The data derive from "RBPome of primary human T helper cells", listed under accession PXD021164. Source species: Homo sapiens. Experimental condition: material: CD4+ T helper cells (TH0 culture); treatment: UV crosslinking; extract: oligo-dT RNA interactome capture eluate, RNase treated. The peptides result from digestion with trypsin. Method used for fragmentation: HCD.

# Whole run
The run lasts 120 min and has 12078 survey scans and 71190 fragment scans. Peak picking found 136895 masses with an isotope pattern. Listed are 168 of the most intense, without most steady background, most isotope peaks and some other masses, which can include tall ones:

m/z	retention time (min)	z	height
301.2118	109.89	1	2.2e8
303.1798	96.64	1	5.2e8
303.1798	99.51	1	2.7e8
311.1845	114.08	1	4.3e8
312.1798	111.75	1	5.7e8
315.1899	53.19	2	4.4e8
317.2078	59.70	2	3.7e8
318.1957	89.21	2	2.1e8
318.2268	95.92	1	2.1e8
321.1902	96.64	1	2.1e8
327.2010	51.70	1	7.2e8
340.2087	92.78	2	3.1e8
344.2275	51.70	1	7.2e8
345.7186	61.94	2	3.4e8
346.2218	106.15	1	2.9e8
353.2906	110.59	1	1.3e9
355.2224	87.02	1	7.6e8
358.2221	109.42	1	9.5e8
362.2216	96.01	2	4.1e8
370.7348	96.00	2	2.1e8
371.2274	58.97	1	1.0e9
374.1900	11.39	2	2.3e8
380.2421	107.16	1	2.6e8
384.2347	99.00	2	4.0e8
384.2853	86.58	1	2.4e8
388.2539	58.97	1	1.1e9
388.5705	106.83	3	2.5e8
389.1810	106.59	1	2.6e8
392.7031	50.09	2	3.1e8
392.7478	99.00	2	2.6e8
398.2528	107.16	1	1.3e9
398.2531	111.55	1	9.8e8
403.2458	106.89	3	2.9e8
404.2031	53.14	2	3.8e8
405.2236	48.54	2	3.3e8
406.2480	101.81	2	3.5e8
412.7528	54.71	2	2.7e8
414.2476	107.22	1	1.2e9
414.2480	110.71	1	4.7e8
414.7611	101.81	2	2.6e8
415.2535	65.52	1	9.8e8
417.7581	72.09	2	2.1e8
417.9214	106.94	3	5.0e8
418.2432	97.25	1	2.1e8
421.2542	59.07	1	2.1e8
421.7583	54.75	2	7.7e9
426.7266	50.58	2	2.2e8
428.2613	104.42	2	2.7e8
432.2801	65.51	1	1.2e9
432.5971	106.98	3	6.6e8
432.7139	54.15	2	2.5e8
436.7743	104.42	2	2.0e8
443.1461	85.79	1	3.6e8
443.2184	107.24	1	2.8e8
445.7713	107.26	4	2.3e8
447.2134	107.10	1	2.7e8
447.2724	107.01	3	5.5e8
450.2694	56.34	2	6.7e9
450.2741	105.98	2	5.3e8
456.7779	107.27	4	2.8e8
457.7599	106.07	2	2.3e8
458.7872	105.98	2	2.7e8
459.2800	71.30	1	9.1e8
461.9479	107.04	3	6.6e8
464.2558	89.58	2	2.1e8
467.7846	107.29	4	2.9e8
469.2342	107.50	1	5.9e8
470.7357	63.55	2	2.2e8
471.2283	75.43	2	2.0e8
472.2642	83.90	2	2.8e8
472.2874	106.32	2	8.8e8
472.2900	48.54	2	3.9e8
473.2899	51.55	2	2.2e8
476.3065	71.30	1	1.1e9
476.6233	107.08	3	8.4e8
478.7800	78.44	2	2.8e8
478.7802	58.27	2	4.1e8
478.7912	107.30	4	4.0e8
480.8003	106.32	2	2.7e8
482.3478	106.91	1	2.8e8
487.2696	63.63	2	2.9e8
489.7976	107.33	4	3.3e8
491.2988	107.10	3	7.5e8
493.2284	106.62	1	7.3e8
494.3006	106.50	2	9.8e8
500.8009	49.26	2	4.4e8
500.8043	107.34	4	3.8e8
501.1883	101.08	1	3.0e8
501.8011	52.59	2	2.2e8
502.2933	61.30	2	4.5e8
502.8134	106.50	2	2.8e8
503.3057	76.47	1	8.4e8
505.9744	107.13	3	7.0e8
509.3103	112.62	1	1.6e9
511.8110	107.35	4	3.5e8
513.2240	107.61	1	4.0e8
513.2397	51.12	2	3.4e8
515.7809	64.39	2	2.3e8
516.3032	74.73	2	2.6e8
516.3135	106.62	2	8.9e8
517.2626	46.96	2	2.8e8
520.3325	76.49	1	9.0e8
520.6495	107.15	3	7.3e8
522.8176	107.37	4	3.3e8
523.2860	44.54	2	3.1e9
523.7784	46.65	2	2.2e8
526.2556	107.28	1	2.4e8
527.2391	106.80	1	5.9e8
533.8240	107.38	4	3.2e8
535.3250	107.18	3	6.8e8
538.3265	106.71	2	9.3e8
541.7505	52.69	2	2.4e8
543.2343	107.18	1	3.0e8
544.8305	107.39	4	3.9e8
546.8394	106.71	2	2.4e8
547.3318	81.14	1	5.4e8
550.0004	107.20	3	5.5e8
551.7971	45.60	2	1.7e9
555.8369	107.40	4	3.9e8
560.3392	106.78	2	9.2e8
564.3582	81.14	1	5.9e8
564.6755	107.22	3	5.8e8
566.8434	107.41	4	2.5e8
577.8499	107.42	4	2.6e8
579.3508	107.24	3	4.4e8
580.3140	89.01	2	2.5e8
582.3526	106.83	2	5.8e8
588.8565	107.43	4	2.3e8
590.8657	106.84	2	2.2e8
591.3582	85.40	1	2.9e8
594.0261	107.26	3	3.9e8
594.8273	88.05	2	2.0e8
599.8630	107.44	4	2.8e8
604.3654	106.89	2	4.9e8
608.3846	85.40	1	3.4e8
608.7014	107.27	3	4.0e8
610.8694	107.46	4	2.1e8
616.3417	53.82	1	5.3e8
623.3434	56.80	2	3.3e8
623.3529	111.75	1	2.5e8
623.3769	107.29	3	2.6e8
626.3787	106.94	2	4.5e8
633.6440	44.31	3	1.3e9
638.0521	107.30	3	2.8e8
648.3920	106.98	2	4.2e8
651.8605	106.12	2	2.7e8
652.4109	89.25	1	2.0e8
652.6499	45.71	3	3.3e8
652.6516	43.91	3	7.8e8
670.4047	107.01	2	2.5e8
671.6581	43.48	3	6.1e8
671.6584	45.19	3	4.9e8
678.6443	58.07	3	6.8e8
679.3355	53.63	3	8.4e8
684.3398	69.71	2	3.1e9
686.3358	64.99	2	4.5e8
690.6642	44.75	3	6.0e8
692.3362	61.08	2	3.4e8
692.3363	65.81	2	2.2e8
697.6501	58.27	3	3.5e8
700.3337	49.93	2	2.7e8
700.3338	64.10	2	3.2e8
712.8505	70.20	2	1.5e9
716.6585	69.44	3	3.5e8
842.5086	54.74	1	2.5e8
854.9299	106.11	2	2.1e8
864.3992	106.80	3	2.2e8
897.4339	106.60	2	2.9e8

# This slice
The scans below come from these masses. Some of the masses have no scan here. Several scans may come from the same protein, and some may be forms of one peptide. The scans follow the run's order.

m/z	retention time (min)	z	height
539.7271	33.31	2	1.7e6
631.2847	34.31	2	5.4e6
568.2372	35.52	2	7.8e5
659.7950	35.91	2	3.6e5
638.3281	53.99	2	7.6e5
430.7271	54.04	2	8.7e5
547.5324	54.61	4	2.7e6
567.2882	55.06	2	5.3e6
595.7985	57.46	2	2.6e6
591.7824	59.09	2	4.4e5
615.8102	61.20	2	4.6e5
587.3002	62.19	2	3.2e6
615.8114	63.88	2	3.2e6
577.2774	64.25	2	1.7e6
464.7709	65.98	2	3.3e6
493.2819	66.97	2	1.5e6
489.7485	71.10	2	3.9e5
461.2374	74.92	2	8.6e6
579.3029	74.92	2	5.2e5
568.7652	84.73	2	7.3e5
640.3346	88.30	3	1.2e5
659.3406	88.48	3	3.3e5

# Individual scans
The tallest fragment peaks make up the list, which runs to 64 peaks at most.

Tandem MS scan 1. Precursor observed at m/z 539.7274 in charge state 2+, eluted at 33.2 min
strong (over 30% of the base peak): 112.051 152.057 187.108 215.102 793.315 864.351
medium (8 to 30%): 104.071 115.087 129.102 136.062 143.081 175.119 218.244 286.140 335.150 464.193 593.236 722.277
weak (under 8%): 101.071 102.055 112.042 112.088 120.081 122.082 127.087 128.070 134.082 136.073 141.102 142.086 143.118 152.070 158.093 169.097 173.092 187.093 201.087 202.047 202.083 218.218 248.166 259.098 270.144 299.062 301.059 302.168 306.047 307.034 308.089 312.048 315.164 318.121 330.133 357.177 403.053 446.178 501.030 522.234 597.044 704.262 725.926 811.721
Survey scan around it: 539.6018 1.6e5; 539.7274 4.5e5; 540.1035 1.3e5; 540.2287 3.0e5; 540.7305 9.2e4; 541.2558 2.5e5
Sequence: DVAAEEEC[+57.0215]R [0.99]
Peak identities:
y1 175.12
y2 335.15
y3 464.19
y4 593.24
y5 722.28
y6 793.32
y7 864.35
b2 215.10
b3 286.14
b4 357.18
y1-NH3 158.09
y2-NH3 318.12
y3-H2O 446.18
y5-H2O 704.26
a2 187.11
int(AA-CO) 115.09
int(AA) 143.08
int(AE-CO) 173.09
int(AE) 201.09
immonium E 102.06
immonium R-NH3 112.09

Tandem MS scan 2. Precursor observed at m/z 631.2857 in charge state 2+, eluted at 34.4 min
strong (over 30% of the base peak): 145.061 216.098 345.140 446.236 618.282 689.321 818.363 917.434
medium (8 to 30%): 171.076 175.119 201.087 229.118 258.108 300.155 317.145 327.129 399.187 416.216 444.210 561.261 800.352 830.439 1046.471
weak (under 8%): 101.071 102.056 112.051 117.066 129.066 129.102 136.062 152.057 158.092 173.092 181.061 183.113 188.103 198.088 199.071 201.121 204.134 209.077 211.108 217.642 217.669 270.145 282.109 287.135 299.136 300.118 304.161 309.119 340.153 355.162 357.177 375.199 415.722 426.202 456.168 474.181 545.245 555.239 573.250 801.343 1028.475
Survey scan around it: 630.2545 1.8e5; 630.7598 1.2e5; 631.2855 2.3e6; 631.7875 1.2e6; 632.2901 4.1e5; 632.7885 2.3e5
Sequence: SGAEVEAGDAAER [0.99]
Peak identities:
y1 175.12
y2 304.16
y3 375.20
y4 446.24
y5 561.26
y6 618.28
y7 689.32
y8 818.36
y9 917.43
y10 1046.47
b2 145.06
b3 216.10
b4 345.14
b5 444.21
b6 573.25
y1-NH3 158.09
y2-NH3 287.14
y8-H2O 800.35
y8-NH3 801.34
b3-H2O 198.09
b4-H2O 327.13
b5-H2O 426.20
b6-H2O 555.24
a2 117.07
a3 188.10
a4 317.15
a5 416.22
int(GA-CO) 101.07
int(GA) 129.07
int(AE-CO) 173.09
int(AE) 201.09
int(EV-H2O) 211.11
int(EV) 229.12
int(GAE) 258.11
int(AEV) 300.16
int(GAEV) 357.18
immonium E 102.06

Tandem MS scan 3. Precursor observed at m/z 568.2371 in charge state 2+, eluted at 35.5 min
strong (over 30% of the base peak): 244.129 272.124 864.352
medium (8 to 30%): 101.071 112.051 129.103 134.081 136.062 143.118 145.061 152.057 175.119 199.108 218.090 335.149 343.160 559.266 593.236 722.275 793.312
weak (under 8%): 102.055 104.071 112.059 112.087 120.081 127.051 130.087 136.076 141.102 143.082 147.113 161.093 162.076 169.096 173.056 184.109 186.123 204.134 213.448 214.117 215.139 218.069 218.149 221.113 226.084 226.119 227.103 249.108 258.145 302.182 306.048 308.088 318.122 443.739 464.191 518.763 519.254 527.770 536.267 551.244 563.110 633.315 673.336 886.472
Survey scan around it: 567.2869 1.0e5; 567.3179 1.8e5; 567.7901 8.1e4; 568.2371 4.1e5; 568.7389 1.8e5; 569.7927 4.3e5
Against scan 1, this peptide measures about 57.02 Da heavier. The peaks in common include scan 1's y1, y2, y3, y4, y5, y6 and y7. Shifted by that mass: that scan's b2 to 272.12, b3 to 343.16.
Sequence: [+57.0215]-DVAAEEEC[+57.0215]R [0.60]; alternatively D[+57.0215]VAAEEEC[+57.0215]R [0.30]
Too few site-determining ions to place the modification firmly.
Peak identities for the first candidate:
y1 175.12
y2 335.15
y3 464.19
y4 593.24
y5 722.28
y6 793.31
y7 864.35
b1 173.06
b2 272.12
b3 343.16
y2-NH3 318.12
a1 145.06
a2 244.13
int(AA) 143.08
immonium E 102.06
immonium R-NH3 112.09

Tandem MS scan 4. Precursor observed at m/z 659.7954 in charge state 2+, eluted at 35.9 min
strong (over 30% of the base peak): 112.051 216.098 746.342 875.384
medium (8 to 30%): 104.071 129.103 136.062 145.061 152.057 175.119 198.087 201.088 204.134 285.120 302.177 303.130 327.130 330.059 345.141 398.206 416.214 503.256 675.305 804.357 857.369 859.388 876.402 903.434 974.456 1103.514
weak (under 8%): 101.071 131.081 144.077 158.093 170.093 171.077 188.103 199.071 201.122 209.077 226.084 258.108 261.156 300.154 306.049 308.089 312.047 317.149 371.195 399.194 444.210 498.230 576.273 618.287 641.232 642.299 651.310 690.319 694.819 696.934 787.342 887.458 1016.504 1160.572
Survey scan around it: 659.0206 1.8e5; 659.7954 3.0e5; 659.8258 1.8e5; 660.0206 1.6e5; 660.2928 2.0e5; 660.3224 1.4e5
Relative to scan 2, the neutral mass is about 57.02 Da heavier. Shared peaks include that scan's b2, b3, b4, b5 and y1. Moved by the same mass: that scan's y4 to 503.26, y5 to 618.29, y6 to 675.31, y7 to 746.34, y8 to 875.38.
Sequence: SGAEVEAGDAAE[+57.0215]R [0.70]; alternatively none of these [0.30]
Peak identities:
y1 175.12
y4 503.26
y5 618.29
y6 675.31
y7 746.34
y8 875.38
y9 974.46
b2 145.06
b3 216.10
b4 345.14
b5 444.21
y1-NH3 158.09
y8-H2O 857.37
b3-H2O 198.09
b4-H2O 327.13
a3 188.10
a5 416.21
int(GAE) 258.11
int(AEV) 300.15

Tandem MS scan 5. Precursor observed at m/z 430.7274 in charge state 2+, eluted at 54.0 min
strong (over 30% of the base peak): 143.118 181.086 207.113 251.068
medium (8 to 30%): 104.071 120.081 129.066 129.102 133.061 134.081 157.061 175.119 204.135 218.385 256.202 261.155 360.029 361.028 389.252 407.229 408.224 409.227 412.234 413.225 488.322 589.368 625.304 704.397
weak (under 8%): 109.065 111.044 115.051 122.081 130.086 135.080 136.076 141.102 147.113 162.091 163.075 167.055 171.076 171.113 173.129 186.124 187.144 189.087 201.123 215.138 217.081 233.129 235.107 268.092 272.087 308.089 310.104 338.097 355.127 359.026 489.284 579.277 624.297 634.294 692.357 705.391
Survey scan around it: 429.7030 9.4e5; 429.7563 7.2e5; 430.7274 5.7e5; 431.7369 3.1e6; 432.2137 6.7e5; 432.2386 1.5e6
Sequence: [+42.0106]-NDTVTIR [0.99]
Peak identities:
y1 175.12
y3 389.25
y4 488.32
y5 589.37
y6 704.40
b1 157.06
b2 272.09
b3-H2O 355.13
a1 129.07

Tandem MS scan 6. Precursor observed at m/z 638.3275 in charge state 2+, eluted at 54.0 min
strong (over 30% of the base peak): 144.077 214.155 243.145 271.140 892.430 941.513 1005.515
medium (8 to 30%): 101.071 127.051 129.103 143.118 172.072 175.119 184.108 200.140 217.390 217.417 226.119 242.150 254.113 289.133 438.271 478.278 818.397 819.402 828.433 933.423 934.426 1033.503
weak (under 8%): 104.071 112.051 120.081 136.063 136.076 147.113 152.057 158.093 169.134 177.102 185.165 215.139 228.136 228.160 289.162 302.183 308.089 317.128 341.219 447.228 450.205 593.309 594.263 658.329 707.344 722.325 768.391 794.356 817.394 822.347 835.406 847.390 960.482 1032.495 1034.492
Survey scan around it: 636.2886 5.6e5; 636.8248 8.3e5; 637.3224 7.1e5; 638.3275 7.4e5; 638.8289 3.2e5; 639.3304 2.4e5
Sequence: [+57.0215]-NVIGLQM[+15.9949]GTNR [0.85]; alternatively none of these [0.15]
Peak identities:
y1 175.12
y2 289.16
y4 447.23
y5 594.26
y6 722.33
y7 835.41
y8 892.43
y9 1005.52
b1 172.07
b2 271.14
y1-NH3 158.09
y6-CH4SO 658.33
y7-H2O 817.39
y8-CH4SO 828.43
y9-CH4SO 941.51
b2-NH3 254.11
a1 144.08
a2 243.15
int(LQ-CO) 214.16
int(LQ) 242.15
immonium Q 101.07

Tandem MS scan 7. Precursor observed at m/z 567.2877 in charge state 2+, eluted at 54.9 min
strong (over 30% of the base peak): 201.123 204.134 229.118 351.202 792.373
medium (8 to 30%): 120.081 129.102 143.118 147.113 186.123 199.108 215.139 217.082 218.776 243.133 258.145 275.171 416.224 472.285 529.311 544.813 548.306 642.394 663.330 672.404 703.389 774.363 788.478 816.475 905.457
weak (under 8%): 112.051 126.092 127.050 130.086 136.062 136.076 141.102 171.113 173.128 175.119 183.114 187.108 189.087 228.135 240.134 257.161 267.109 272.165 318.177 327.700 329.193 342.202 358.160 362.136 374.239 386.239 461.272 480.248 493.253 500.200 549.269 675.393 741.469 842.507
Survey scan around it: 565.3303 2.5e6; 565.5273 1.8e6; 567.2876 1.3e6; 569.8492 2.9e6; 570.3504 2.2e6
Sequence: DLIEDSSVQK [0.99]
Peak identities:
y1 147.11
y2 275.17
y3 374.24
y4 461.27
y5 548.31
y6 663.33
y7 792.37
y8 905.46
b2 229.12
b3 342.20
y1-H2O 129.10
y1-NH3 130.09
y2-H2O 257.16
y2-NH3 258.15
y7-H2O 774.36
a2 201.12
int(SV) 187.11
int(IE-CO) 215.14
int(VQ) 228.14
int(IE) 243.13
int(IED) 358.16

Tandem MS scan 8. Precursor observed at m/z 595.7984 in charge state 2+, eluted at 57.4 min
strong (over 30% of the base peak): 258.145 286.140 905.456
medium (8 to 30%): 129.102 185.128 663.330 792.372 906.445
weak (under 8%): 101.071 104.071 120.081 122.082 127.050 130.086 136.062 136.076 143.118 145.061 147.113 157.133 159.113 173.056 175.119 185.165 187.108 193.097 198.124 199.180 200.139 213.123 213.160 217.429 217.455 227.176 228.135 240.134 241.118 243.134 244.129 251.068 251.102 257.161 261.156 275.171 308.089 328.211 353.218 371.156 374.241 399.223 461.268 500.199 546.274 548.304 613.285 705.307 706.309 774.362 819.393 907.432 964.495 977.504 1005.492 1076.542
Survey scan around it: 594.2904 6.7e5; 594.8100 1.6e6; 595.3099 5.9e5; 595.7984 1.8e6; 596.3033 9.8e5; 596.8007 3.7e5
Against scan 7, this peptide measures about 57.02 Da heavier. The peaks in common include scan 7's y1, y2, y3, y4, y5, y6, y7 and y8. Moved by the same mass: scan 7's b2 to 286.14, b3 to 399.22.
Sequence: [+57.0215]-DLIEDSSVQK [0.70]; alternatively D[+57.0215]LIEDSSVQK [0.15]
Too few site-determining ions to place the modification firmly.
Peak identities for the first candidate:
y1 147.11
y2 275.17
y3 374.24
y4 461.27
y5 548.30
y6 663.33
y7 792.37
y8 905.46
b1 173.06
b2 286.14
b3 399.22
y1-H2O 129.10
y1-NH3 130.09
y2-H2O 257.16
y7-H2O 774.36
a1 145.06
a2 258.15
int(SV-CO) 159.11
int(SV) 187.11
int(LI-CO) 199.18
int(VQ-CO) 200.14
int(LI) 227.18
int(VQ) 228.14
int(IE) 243.13
immonium Q 101.07

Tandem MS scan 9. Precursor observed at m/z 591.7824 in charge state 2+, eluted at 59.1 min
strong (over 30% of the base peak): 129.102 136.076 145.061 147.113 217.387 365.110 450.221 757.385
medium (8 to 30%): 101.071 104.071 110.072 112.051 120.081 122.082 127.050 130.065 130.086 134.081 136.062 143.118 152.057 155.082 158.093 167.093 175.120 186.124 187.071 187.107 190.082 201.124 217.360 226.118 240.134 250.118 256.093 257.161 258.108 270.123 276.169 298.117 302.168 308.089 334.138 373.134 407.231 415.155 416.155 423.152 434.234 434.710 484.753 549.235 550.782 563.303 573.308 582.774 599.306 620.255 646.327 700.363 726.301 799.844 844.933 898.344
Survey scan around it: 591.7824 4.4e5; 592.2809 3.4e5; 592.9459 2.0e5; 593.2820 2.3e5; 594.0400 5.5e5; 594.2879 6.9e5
Sequence: [-17.0265]-QWQGHISSEK [0.99]
Peak identities:
y1 147.11
y4 450.22
y5 563.30
y6 700.36
y7 757.39
b2 298.12
b5 620.26
y1-H2O 129.10
y1-NH3 130.09
y8-NH3^2+ 434.71
a2 270.12
precursor-H2O^2+ 582.77
immonium Q 101.07
immonium H 110.07

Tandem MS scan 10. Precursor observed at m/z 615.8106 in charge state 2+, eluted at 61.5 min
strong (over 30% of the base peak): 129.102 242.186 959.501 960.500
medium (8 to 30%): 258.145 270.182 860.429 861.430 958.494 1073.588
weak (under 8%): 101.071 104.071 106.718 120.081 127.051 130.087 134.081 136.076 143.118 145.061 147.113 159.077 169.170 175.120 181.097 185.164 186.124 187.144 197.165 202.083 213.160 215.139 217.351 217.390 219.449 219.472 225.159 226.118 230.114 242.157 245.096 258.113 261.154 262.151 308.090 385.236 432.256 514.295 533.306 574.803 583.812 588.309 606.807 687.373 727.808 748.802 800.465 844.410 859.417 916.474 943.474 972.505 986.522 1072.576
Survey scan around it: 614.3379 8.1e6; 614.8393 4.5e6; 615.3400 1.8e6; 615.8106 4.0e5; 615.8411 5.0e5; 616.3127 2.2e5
Sequence: M[+15.9949]PGELVLE[+57.0215]NR [0.35]; alternatively none of these [0.65]
Peak identities:
y1 175.12
y4 588.31
y5 687.37
y6 800.47
y8 986.52
b2 245.10
b2-CH4SO 181.10
precursor-CH4SO^2+ 583.81
precursor-H2O^2+ 606.81

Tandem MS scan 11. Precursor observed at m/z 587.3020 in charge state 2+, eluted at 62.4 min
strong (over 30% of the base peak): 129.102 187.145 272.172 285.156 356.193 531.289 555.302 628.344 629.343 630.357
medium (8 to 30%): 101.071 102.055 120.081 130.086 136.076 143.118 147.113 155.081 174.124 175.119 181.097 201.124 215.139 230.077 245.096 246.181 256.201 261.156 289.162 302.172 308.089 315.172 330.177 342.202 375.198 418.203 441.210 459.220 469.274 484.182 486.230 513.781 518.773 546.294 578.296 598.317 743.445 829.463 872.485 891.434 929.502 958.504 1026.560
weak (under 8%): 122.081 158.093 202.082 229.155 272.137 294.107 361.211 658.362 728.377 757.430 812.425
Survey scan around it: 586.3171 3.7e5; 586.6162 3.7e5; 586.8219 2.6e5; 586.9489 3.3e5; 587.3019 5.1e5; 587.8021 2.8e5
Sequence: M[+15.9949]PGELVLENR [0.99]
Peak identities:
y1 175.12
y2 289.16
y3 418.20
y4 531.29
y5 630.36
y6 743.45
y7 872.49
y8 929.50
y9 1026.56
y9^2+ 513.78
b2 245.10
y1-NH3 158.09
y2-NH3 272.14
b2-CH4SO 181.10
precursor-CH4SO^2+ 555.30
precursor-H2O^2+ 578.30
int(ELV) 342.20
immonium E 102.06

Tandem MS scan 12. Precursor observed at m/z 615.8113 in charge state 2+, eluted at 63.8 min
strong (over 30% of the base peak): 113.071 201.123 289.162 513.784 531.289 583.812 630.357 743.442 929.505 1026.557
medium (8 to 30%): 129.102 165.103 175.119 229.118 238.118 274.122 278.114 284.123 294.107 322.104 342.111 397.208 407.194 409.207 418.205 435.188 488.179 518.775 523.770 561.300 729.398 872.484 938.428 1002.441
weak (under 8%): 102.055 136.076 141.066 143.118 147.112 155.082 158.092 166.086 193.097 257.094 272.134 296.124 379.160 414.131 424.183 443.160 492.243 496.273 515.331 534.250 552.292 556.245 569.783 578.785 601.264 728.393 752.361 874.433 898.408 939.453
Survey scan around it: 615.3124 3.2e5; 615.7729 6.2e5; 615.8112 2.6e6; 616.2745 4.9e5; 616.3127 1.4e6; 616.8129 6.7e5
Compared with scan 11, the neutral mass is about 57.02 Da heavier. The peaks in common include that scan's y3, y4, y5, y6, y7, y8, y9 and y9^2+.
Sequence: [+57.0215]-M[+15.9949]PGELVLENR [0.90]
Peak identities:
y1 175.12
y2 289.16
y3 418.21
y4 531.29
y5 630.36
y6 743.44
y7 872.48
y8 929.51
y9 1026.56
y9^2+ 513.78
b4 488.18
b5 601.26
y1-NH3 158.09
y2-NH3 272.13
b2-CH4SO 238.12
b4-CH4SO 424.18
a2 274.12
precursor-CH4SO^2+ 583.81
int(PG) 155.08
int(PGE) 284.12
int(PGEL) 397.21
int(PGELV) 496.27
immonium E 102.06

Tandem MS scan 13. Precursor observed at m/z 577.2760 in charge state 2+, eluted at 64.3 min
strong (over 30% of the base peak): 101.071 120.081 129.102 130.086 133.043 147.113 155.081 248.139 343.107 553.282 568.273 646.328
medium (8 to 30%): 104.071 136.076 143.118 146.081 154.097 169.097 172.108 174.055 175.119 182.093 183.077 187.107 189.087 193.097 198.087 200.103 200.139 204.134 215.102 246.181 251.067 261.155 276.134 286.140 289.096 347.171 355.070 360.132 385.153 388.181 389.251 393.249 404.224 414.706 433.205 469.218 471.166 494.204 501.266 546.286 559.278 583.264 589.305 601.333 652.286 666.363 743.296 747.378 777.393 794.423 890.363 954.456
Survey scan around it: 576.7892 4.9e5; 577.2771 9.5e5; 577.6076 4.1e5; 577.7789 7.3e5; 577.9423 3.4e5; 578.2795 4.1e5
Sequence: QAC[+57.0215]QIC[+57.0215]FVK [0.99]
Peak identities:
y1 147.11
y2 246.18
y3 393.25
y4 553.28
y5 666.36
y6 794.42
y7 954.46
b2 200.10
b3 360.13
y1-H2O 129.10
y1-NH3 130.09
y6-NH3 777.39
y7-NH3^2+ 469.22
b2-H2O 182.09
b2-NH3 183.08
b3-NH3 343.11
b4-NH3 471.17
b5-H2O 583.26
b6-H2O 743.30
b7-H2O 890.36
a1 101.07
a2 172.11
precursor-H2O^2+ 568.27
int(C[+57.0215]Q) 289.10
immonium F 120.08
immonium C(cam) 133.04

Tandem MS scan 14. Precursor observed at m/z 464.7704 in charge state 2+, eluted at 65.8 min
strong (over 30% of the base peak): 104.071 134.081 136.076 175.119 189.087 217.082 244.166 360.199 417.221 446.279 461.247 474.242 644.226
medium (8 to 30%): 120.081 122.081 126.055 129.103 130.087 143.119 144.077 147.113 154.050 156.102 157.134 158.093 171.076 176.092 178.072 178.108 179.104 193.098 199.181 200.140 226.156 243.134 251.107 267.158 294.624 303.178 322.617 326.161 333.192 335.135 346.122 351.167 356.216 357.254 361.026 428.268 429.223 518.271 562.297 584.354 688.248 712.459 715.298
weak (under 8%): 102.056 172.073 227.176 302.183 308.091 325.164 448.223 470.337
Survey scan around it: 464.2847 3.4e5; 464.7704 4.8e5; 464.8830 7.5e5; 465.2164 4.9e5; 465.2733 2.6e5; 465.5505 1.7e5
Sequence: SEEILIPK [0.99]
Peak identities:
y1 147.11
y2 244.17
y3 357.25
y4 470.34
y6 712.46
b2 217.08
b3 346.12
y1-H2O 129.10
y1-NH3 130.09
y2-H2O 226.16
a2 189.09
int(EIL) 356.22
immonium E 102.06

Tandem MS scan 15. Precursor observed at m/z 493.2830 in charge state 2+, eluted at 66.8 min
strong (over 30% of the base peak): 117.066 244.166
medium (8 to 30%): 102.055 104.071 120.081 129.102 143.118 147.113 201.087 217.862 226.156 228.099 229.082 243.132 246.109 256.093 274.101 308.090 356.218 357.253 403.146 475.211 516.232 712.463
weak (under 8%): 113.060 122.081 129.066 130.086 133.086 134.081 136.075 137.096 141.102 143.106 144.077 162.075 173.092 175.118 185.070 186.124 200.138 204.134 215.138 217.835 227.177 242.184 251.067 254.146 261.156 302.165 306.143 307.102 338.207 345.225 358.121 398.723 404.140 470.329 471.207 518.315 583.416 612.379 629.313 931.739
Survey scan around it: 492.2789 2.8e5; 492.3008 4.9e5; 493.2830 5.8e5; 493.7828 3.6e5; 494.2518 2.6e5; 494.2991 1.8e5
Against scan 14, the neutral mass is about 57.03 Da heavier. Shared peaks include scan 14's y1, y2, y3, y4 and y6. Moved by the same mass: that scan's b2 to 274.10, b3 to 403.15.
Sequence: [+57.0215]-SEEILIPK [0.70]; alternatively SE[+57.0215]EILIPK [0.05]; alternatively none of these [0.25]
Too few site-determining ions to place the modification firmly.
Peak identities for the first candidate:
y1 147.11
y2 244.17
y3 357.25
y4 470.33
y5 583.42
y6 712.46
b2 274.10
b3 403.15
b4 516.23
b5 629.31
y1-H2O 129.10
y1-NH3 130.09
y2-H2O 226.16
b2-H2O 256.09
a1 117.07
a2 246.11
int(EI-CO) 215.14
int(IL) 227.18
int(EI) 243.13
int(EIL-H2O) 338.21
int(EIL) 356.22
immonium E 102.06

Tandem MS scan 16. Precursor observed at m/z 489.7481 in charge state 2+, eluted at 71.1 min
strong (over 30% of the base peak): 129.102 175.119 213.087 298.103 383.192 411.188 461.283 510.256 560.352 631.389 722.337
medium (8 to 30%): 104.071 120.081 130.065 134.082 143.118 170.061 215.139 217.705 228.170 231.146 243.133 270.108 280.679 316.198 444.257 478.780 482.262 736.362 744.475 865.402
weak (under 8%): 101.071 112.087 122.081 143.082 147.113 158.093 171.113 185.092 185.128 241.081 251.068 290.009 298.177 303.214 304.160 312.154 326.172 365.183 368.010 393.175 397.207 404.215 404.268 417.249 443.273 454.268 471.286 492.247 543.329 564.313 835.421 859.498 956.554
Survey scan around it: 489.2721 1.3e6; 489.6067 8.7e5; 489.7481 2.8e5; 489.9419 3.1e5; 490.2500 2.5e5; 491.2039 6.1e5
Sequence: IED[+57.0215]FLER [0.40]; alternatively none of these [0.60]
Peak identities:
y1 175.12
y2 304.16
y3 417.25
y4 564.31
y5 736.36
y6 865.40
b2 243.13
y1-NH3 158.09
a2 215.14
immonium R-NH3 112.09
immonium F 120.08

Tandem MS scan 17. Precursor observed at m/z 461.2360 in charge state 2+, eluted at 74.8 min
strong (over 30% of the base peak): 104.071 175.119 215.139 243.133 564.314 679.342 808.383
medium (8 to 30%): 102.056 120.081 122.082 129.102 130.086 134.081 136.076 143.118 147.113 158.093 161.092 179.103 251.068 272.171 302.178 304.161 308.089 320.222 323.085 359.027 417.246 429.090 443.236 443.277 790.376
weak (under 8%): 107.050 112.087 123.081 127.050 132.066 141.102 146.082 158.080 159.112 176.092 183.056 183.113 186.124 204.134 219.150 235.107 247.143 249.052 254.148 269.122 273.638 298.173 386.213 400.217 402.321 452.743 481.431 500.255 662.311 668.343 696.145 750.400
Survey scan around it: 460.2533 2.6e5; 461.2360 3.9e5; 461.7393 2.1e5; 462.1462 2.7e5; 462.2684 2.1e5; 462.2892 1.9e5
Sequence: IEDFLER [0.99]
Peak identities:
y1 175.12
y2 304.16
y3 417.25
y4 564.31
y5 679.34
y6 808.38
b2 243.13
y1-NH3 158.09
y3-NH3 400.22
y5-NH3 662.31
y6-H2O 790.38
a2 215.14
immonium E 102.06
immonium R-NH3 112.09
immonium F 120.08

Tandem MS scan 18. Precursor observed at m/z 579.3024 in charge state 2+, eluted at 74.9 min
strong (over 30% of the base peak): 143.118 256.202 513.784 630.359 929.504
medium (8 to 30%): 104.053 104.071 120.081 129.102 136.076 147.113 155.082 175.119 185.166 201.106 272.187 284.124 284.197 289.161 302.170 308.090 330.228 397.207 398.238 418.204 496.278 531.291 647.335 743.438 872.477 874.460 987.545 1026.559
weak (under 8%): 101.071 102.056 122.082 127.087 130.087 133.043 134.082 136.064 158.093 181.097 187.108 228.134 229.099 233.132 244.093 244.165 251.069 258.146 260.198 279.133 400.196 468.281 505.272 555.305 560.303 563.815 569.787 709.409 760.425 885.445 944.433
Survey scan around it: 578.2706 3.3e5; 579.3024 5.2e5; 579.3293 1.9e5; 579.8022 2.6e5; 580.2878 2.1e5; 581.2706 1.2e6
Compared with scan 11, this peptide measures about 16.00 Da lighter. The peaks in common include scan 11's y3, y4, y5, y6, y7, y8, y9 and y9^2+. Shifted by that mass: that scan's b2 to 229.10.
Sequence: MPGELVLENR [0.99]
Peak identities:
y1 175.12
y2 289.16
y3 418.20
y4 531.29
y5 630.36
y6 743.44
y7 872.48
y8 929.50
y9 1026.56
y9^2+ 513.78
b2 229.10
y1-NH3 158.09
y3-H2O 400.20
y9-NH3^2+ 505.27
a2 201.11
int(PGE) 284.12
int(PGEL) 397.21
int(PGELV) 496.28
immonium E 102.06
immonium M 104.05

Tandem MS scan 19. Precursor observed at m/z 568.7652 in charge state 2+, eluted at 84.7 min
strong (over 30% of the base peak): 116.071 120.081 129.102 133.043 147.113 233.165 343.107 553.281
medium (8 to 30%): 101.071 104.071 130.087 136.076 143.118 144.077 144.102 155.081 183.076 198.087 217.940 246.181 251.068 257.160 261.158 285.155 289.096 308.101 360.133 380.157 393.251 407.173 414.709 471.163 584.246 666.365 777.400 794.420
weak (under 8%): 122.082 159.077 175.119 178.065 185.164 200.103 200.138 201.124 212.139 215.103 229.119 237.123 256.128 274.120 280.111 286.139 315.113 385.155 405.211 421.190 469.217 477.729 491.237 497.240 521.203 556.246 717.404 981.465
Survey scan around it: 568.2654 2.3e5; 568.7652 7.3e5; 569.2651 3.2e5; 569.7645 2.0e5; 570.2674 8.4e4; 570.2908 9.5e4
Compared with scan 13, the neutral mass is about 17.02 Da lighter. The peaks in common include that scan's y1, y2, y3, y4, y5 and y6. Shifted by that mass: that scan's b2 to 183.08, b3 to 343.11.
Sequence: [-17.0265]-QAC[+57.0215]QIC[+57.0215]FVK [0.99]
Peak identities:
y1 147.11
y2 246.18
y3 393.25
y4 553.28
y5 666.37
y6 794.42
y7^2+ 477.73
b2 183.08
b3 343.11
b4 471.16
b5 584.25
y1-H2O 129.10
y1-NH3 130.09
y6-NH3 777.40
y7-NH3^2+ 469.22
a2 155.08
a3 315.11
int(AC[+57.0215]Q) 360.13
int(C[+57.0215]FV) 407.17
int(IC[+57.0215]F) 421.19
immonium Q 101.07
immonium F 120.08
immonium C(cam) 133.04

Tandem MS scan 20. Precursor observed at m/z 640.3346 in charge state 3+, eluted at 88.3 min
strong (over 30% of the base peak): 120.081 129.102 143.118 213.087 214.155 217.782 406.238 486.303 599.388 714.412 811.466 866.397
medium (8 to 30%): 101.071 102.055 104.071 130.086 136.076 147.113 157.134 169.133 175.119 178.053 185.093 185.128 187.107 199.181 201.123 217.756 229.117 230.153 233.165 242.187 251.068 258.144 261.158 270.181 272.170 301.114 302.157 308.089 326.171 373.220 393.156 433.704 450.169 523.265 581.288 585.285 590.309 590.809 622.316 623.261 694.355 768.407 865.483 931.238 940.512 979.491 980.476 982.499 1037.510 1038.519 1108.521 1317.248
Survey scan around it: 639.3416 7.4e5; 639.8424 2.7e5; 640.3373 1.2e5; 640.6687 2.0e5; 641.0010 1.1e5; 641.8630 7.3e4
Sequence: ALNHSVEDIEPDLLTPR [0.99]
Peak identities:
y1 175.12
y2 272.17
y3 373.22
y4 486.30
y5 599.39
y6 714.41
y7 811.47
y7^2+ 406.24
y8 940.51
b2 185.13
b5 523.27
b8 866.40
b8^2+ 433.70
b9 979.49
b10 1108.52
a2 157.13
int(PDL) 326.17
immonium E 102.06

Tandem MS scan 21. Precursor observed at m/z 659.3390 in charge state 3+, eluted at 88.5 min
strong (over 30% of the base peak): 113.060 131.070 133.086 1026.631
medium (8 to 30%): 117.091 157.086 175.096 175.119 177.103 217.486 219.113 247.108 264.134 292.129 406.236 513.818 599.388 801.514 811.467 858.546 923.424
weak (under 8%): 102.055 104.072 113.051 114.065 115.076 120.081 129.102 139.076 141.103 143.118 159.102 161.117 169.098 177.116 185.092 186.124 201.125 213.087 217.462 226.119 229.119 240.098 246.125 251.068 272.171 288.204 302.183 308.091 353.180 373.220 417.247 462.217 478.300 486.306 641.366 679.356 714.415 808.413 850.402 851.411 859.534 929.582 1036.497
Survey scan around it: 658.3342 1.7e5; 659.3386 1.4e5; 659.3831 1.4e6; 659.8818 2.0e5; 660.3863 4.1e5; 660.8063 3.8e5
Sequence: ALNH[+57.0215]SVEDIEPDLLTPR [0.20]; alternatively [+57.0215]-ALNHSVEDIEPDLLTPR [0.15]; alternatively none of these [0.65]
Too few site-determining ions to place the modification firmly.
Peak identities for the first candidate:
y1 175.12
y2 272.17
y3 373.22
y4 486.31
y5 599.39
y6 714.42
y7 811.47
y7^2+ 406.24
b6 679.36
b8 923.42
b8^2+ 462.22
b9 1036.50
immonium E 102.06

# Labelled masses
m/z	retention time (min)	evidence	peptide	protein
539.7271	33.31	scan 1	DVAAEEEC[+57.0215]R	ZC3H7A
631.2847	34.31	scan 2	SGAEVEAGDAAER	RAVER1 (or a close relative)
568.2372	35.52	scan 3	[+57.0215]-DVAAEEEC[+57.0215]R (site uncertain)	ZC3H7A
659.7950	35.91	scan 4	SGAEVEAGDAAE[+57.0215]R (uncertain)	RAVER1 (or a close relative), if the peptide is right
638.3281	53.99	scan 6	[+57.0215]-NVIGLQM[+15.9949]GTNR	TAGLN2
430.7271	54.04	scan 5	[+42.0106]-NDTVTIR	RPS24
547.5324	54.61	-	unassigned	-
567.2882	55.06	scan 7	DLIEDSSVQK	LARP4
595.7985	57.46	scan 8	[+57.0215]-DLIEDSSVQK (site uncertain)	LARP4
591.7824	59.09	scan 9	[-17.0265]-QWQGHISSEK	ZC3H7A
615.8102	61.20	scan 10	M[+15.9949]PGELVLE[+57.0215]NR (only a guess)	LARP4, if the peptide is right
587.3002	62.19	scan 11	M[+15.9949]PGELVLENR	LARP4
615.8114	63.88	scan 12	[+57.0215]-M[+15.9949]PGELVLENR	LARP4
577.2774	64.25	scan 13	QAC[+57.0215]QIC[+57.0215]FVK	ZC3H7A
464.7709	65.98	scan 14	SEEILIPK	ZC3H7A
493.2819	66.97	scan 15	[+57.0215]-SEEILIPK (uncertain)	ZC3H7A, if the peptide is right
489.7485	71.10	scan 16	IED[+57.0215]FLER (only a guess)	RPS9, if the peptide is right
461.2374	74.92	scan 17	IEDFLER	RPS9
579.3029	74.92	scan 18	MPGELVLENR	LARP4
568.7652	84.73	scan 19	[-17.0265]-QAC[+57.0215]QIC[+57.0215]FVK	ZC3H7A
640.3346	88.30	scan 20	ALNHSVEDIEPDLLTPR	ZC3H7A
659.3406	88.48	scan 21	ALNH[+57.0215]SVEDIEPDLLTPR (only a guess)	ZC3H7A, if the peptide is right

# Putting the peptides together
- Scans 1, 3, 9, 13, 14, 19 and 20: 5 peptides of Zinc finger CCCH domain-containing protein 7A (ZC3H7A, Q8IWR0). These scans cover residues 78-85, 196-212, 444-452, 508-516 and 871-880 of its 971 residues. Scans 15 and 21 may belong here too.
- Scans 7, 8, 11, 12 and 18: 2 peptides of La-related protein 4 (LARP4, Q71RC2). These scans cover residues 494-503 and 563-572 of its 724 residues. Scan 10 may belong here too.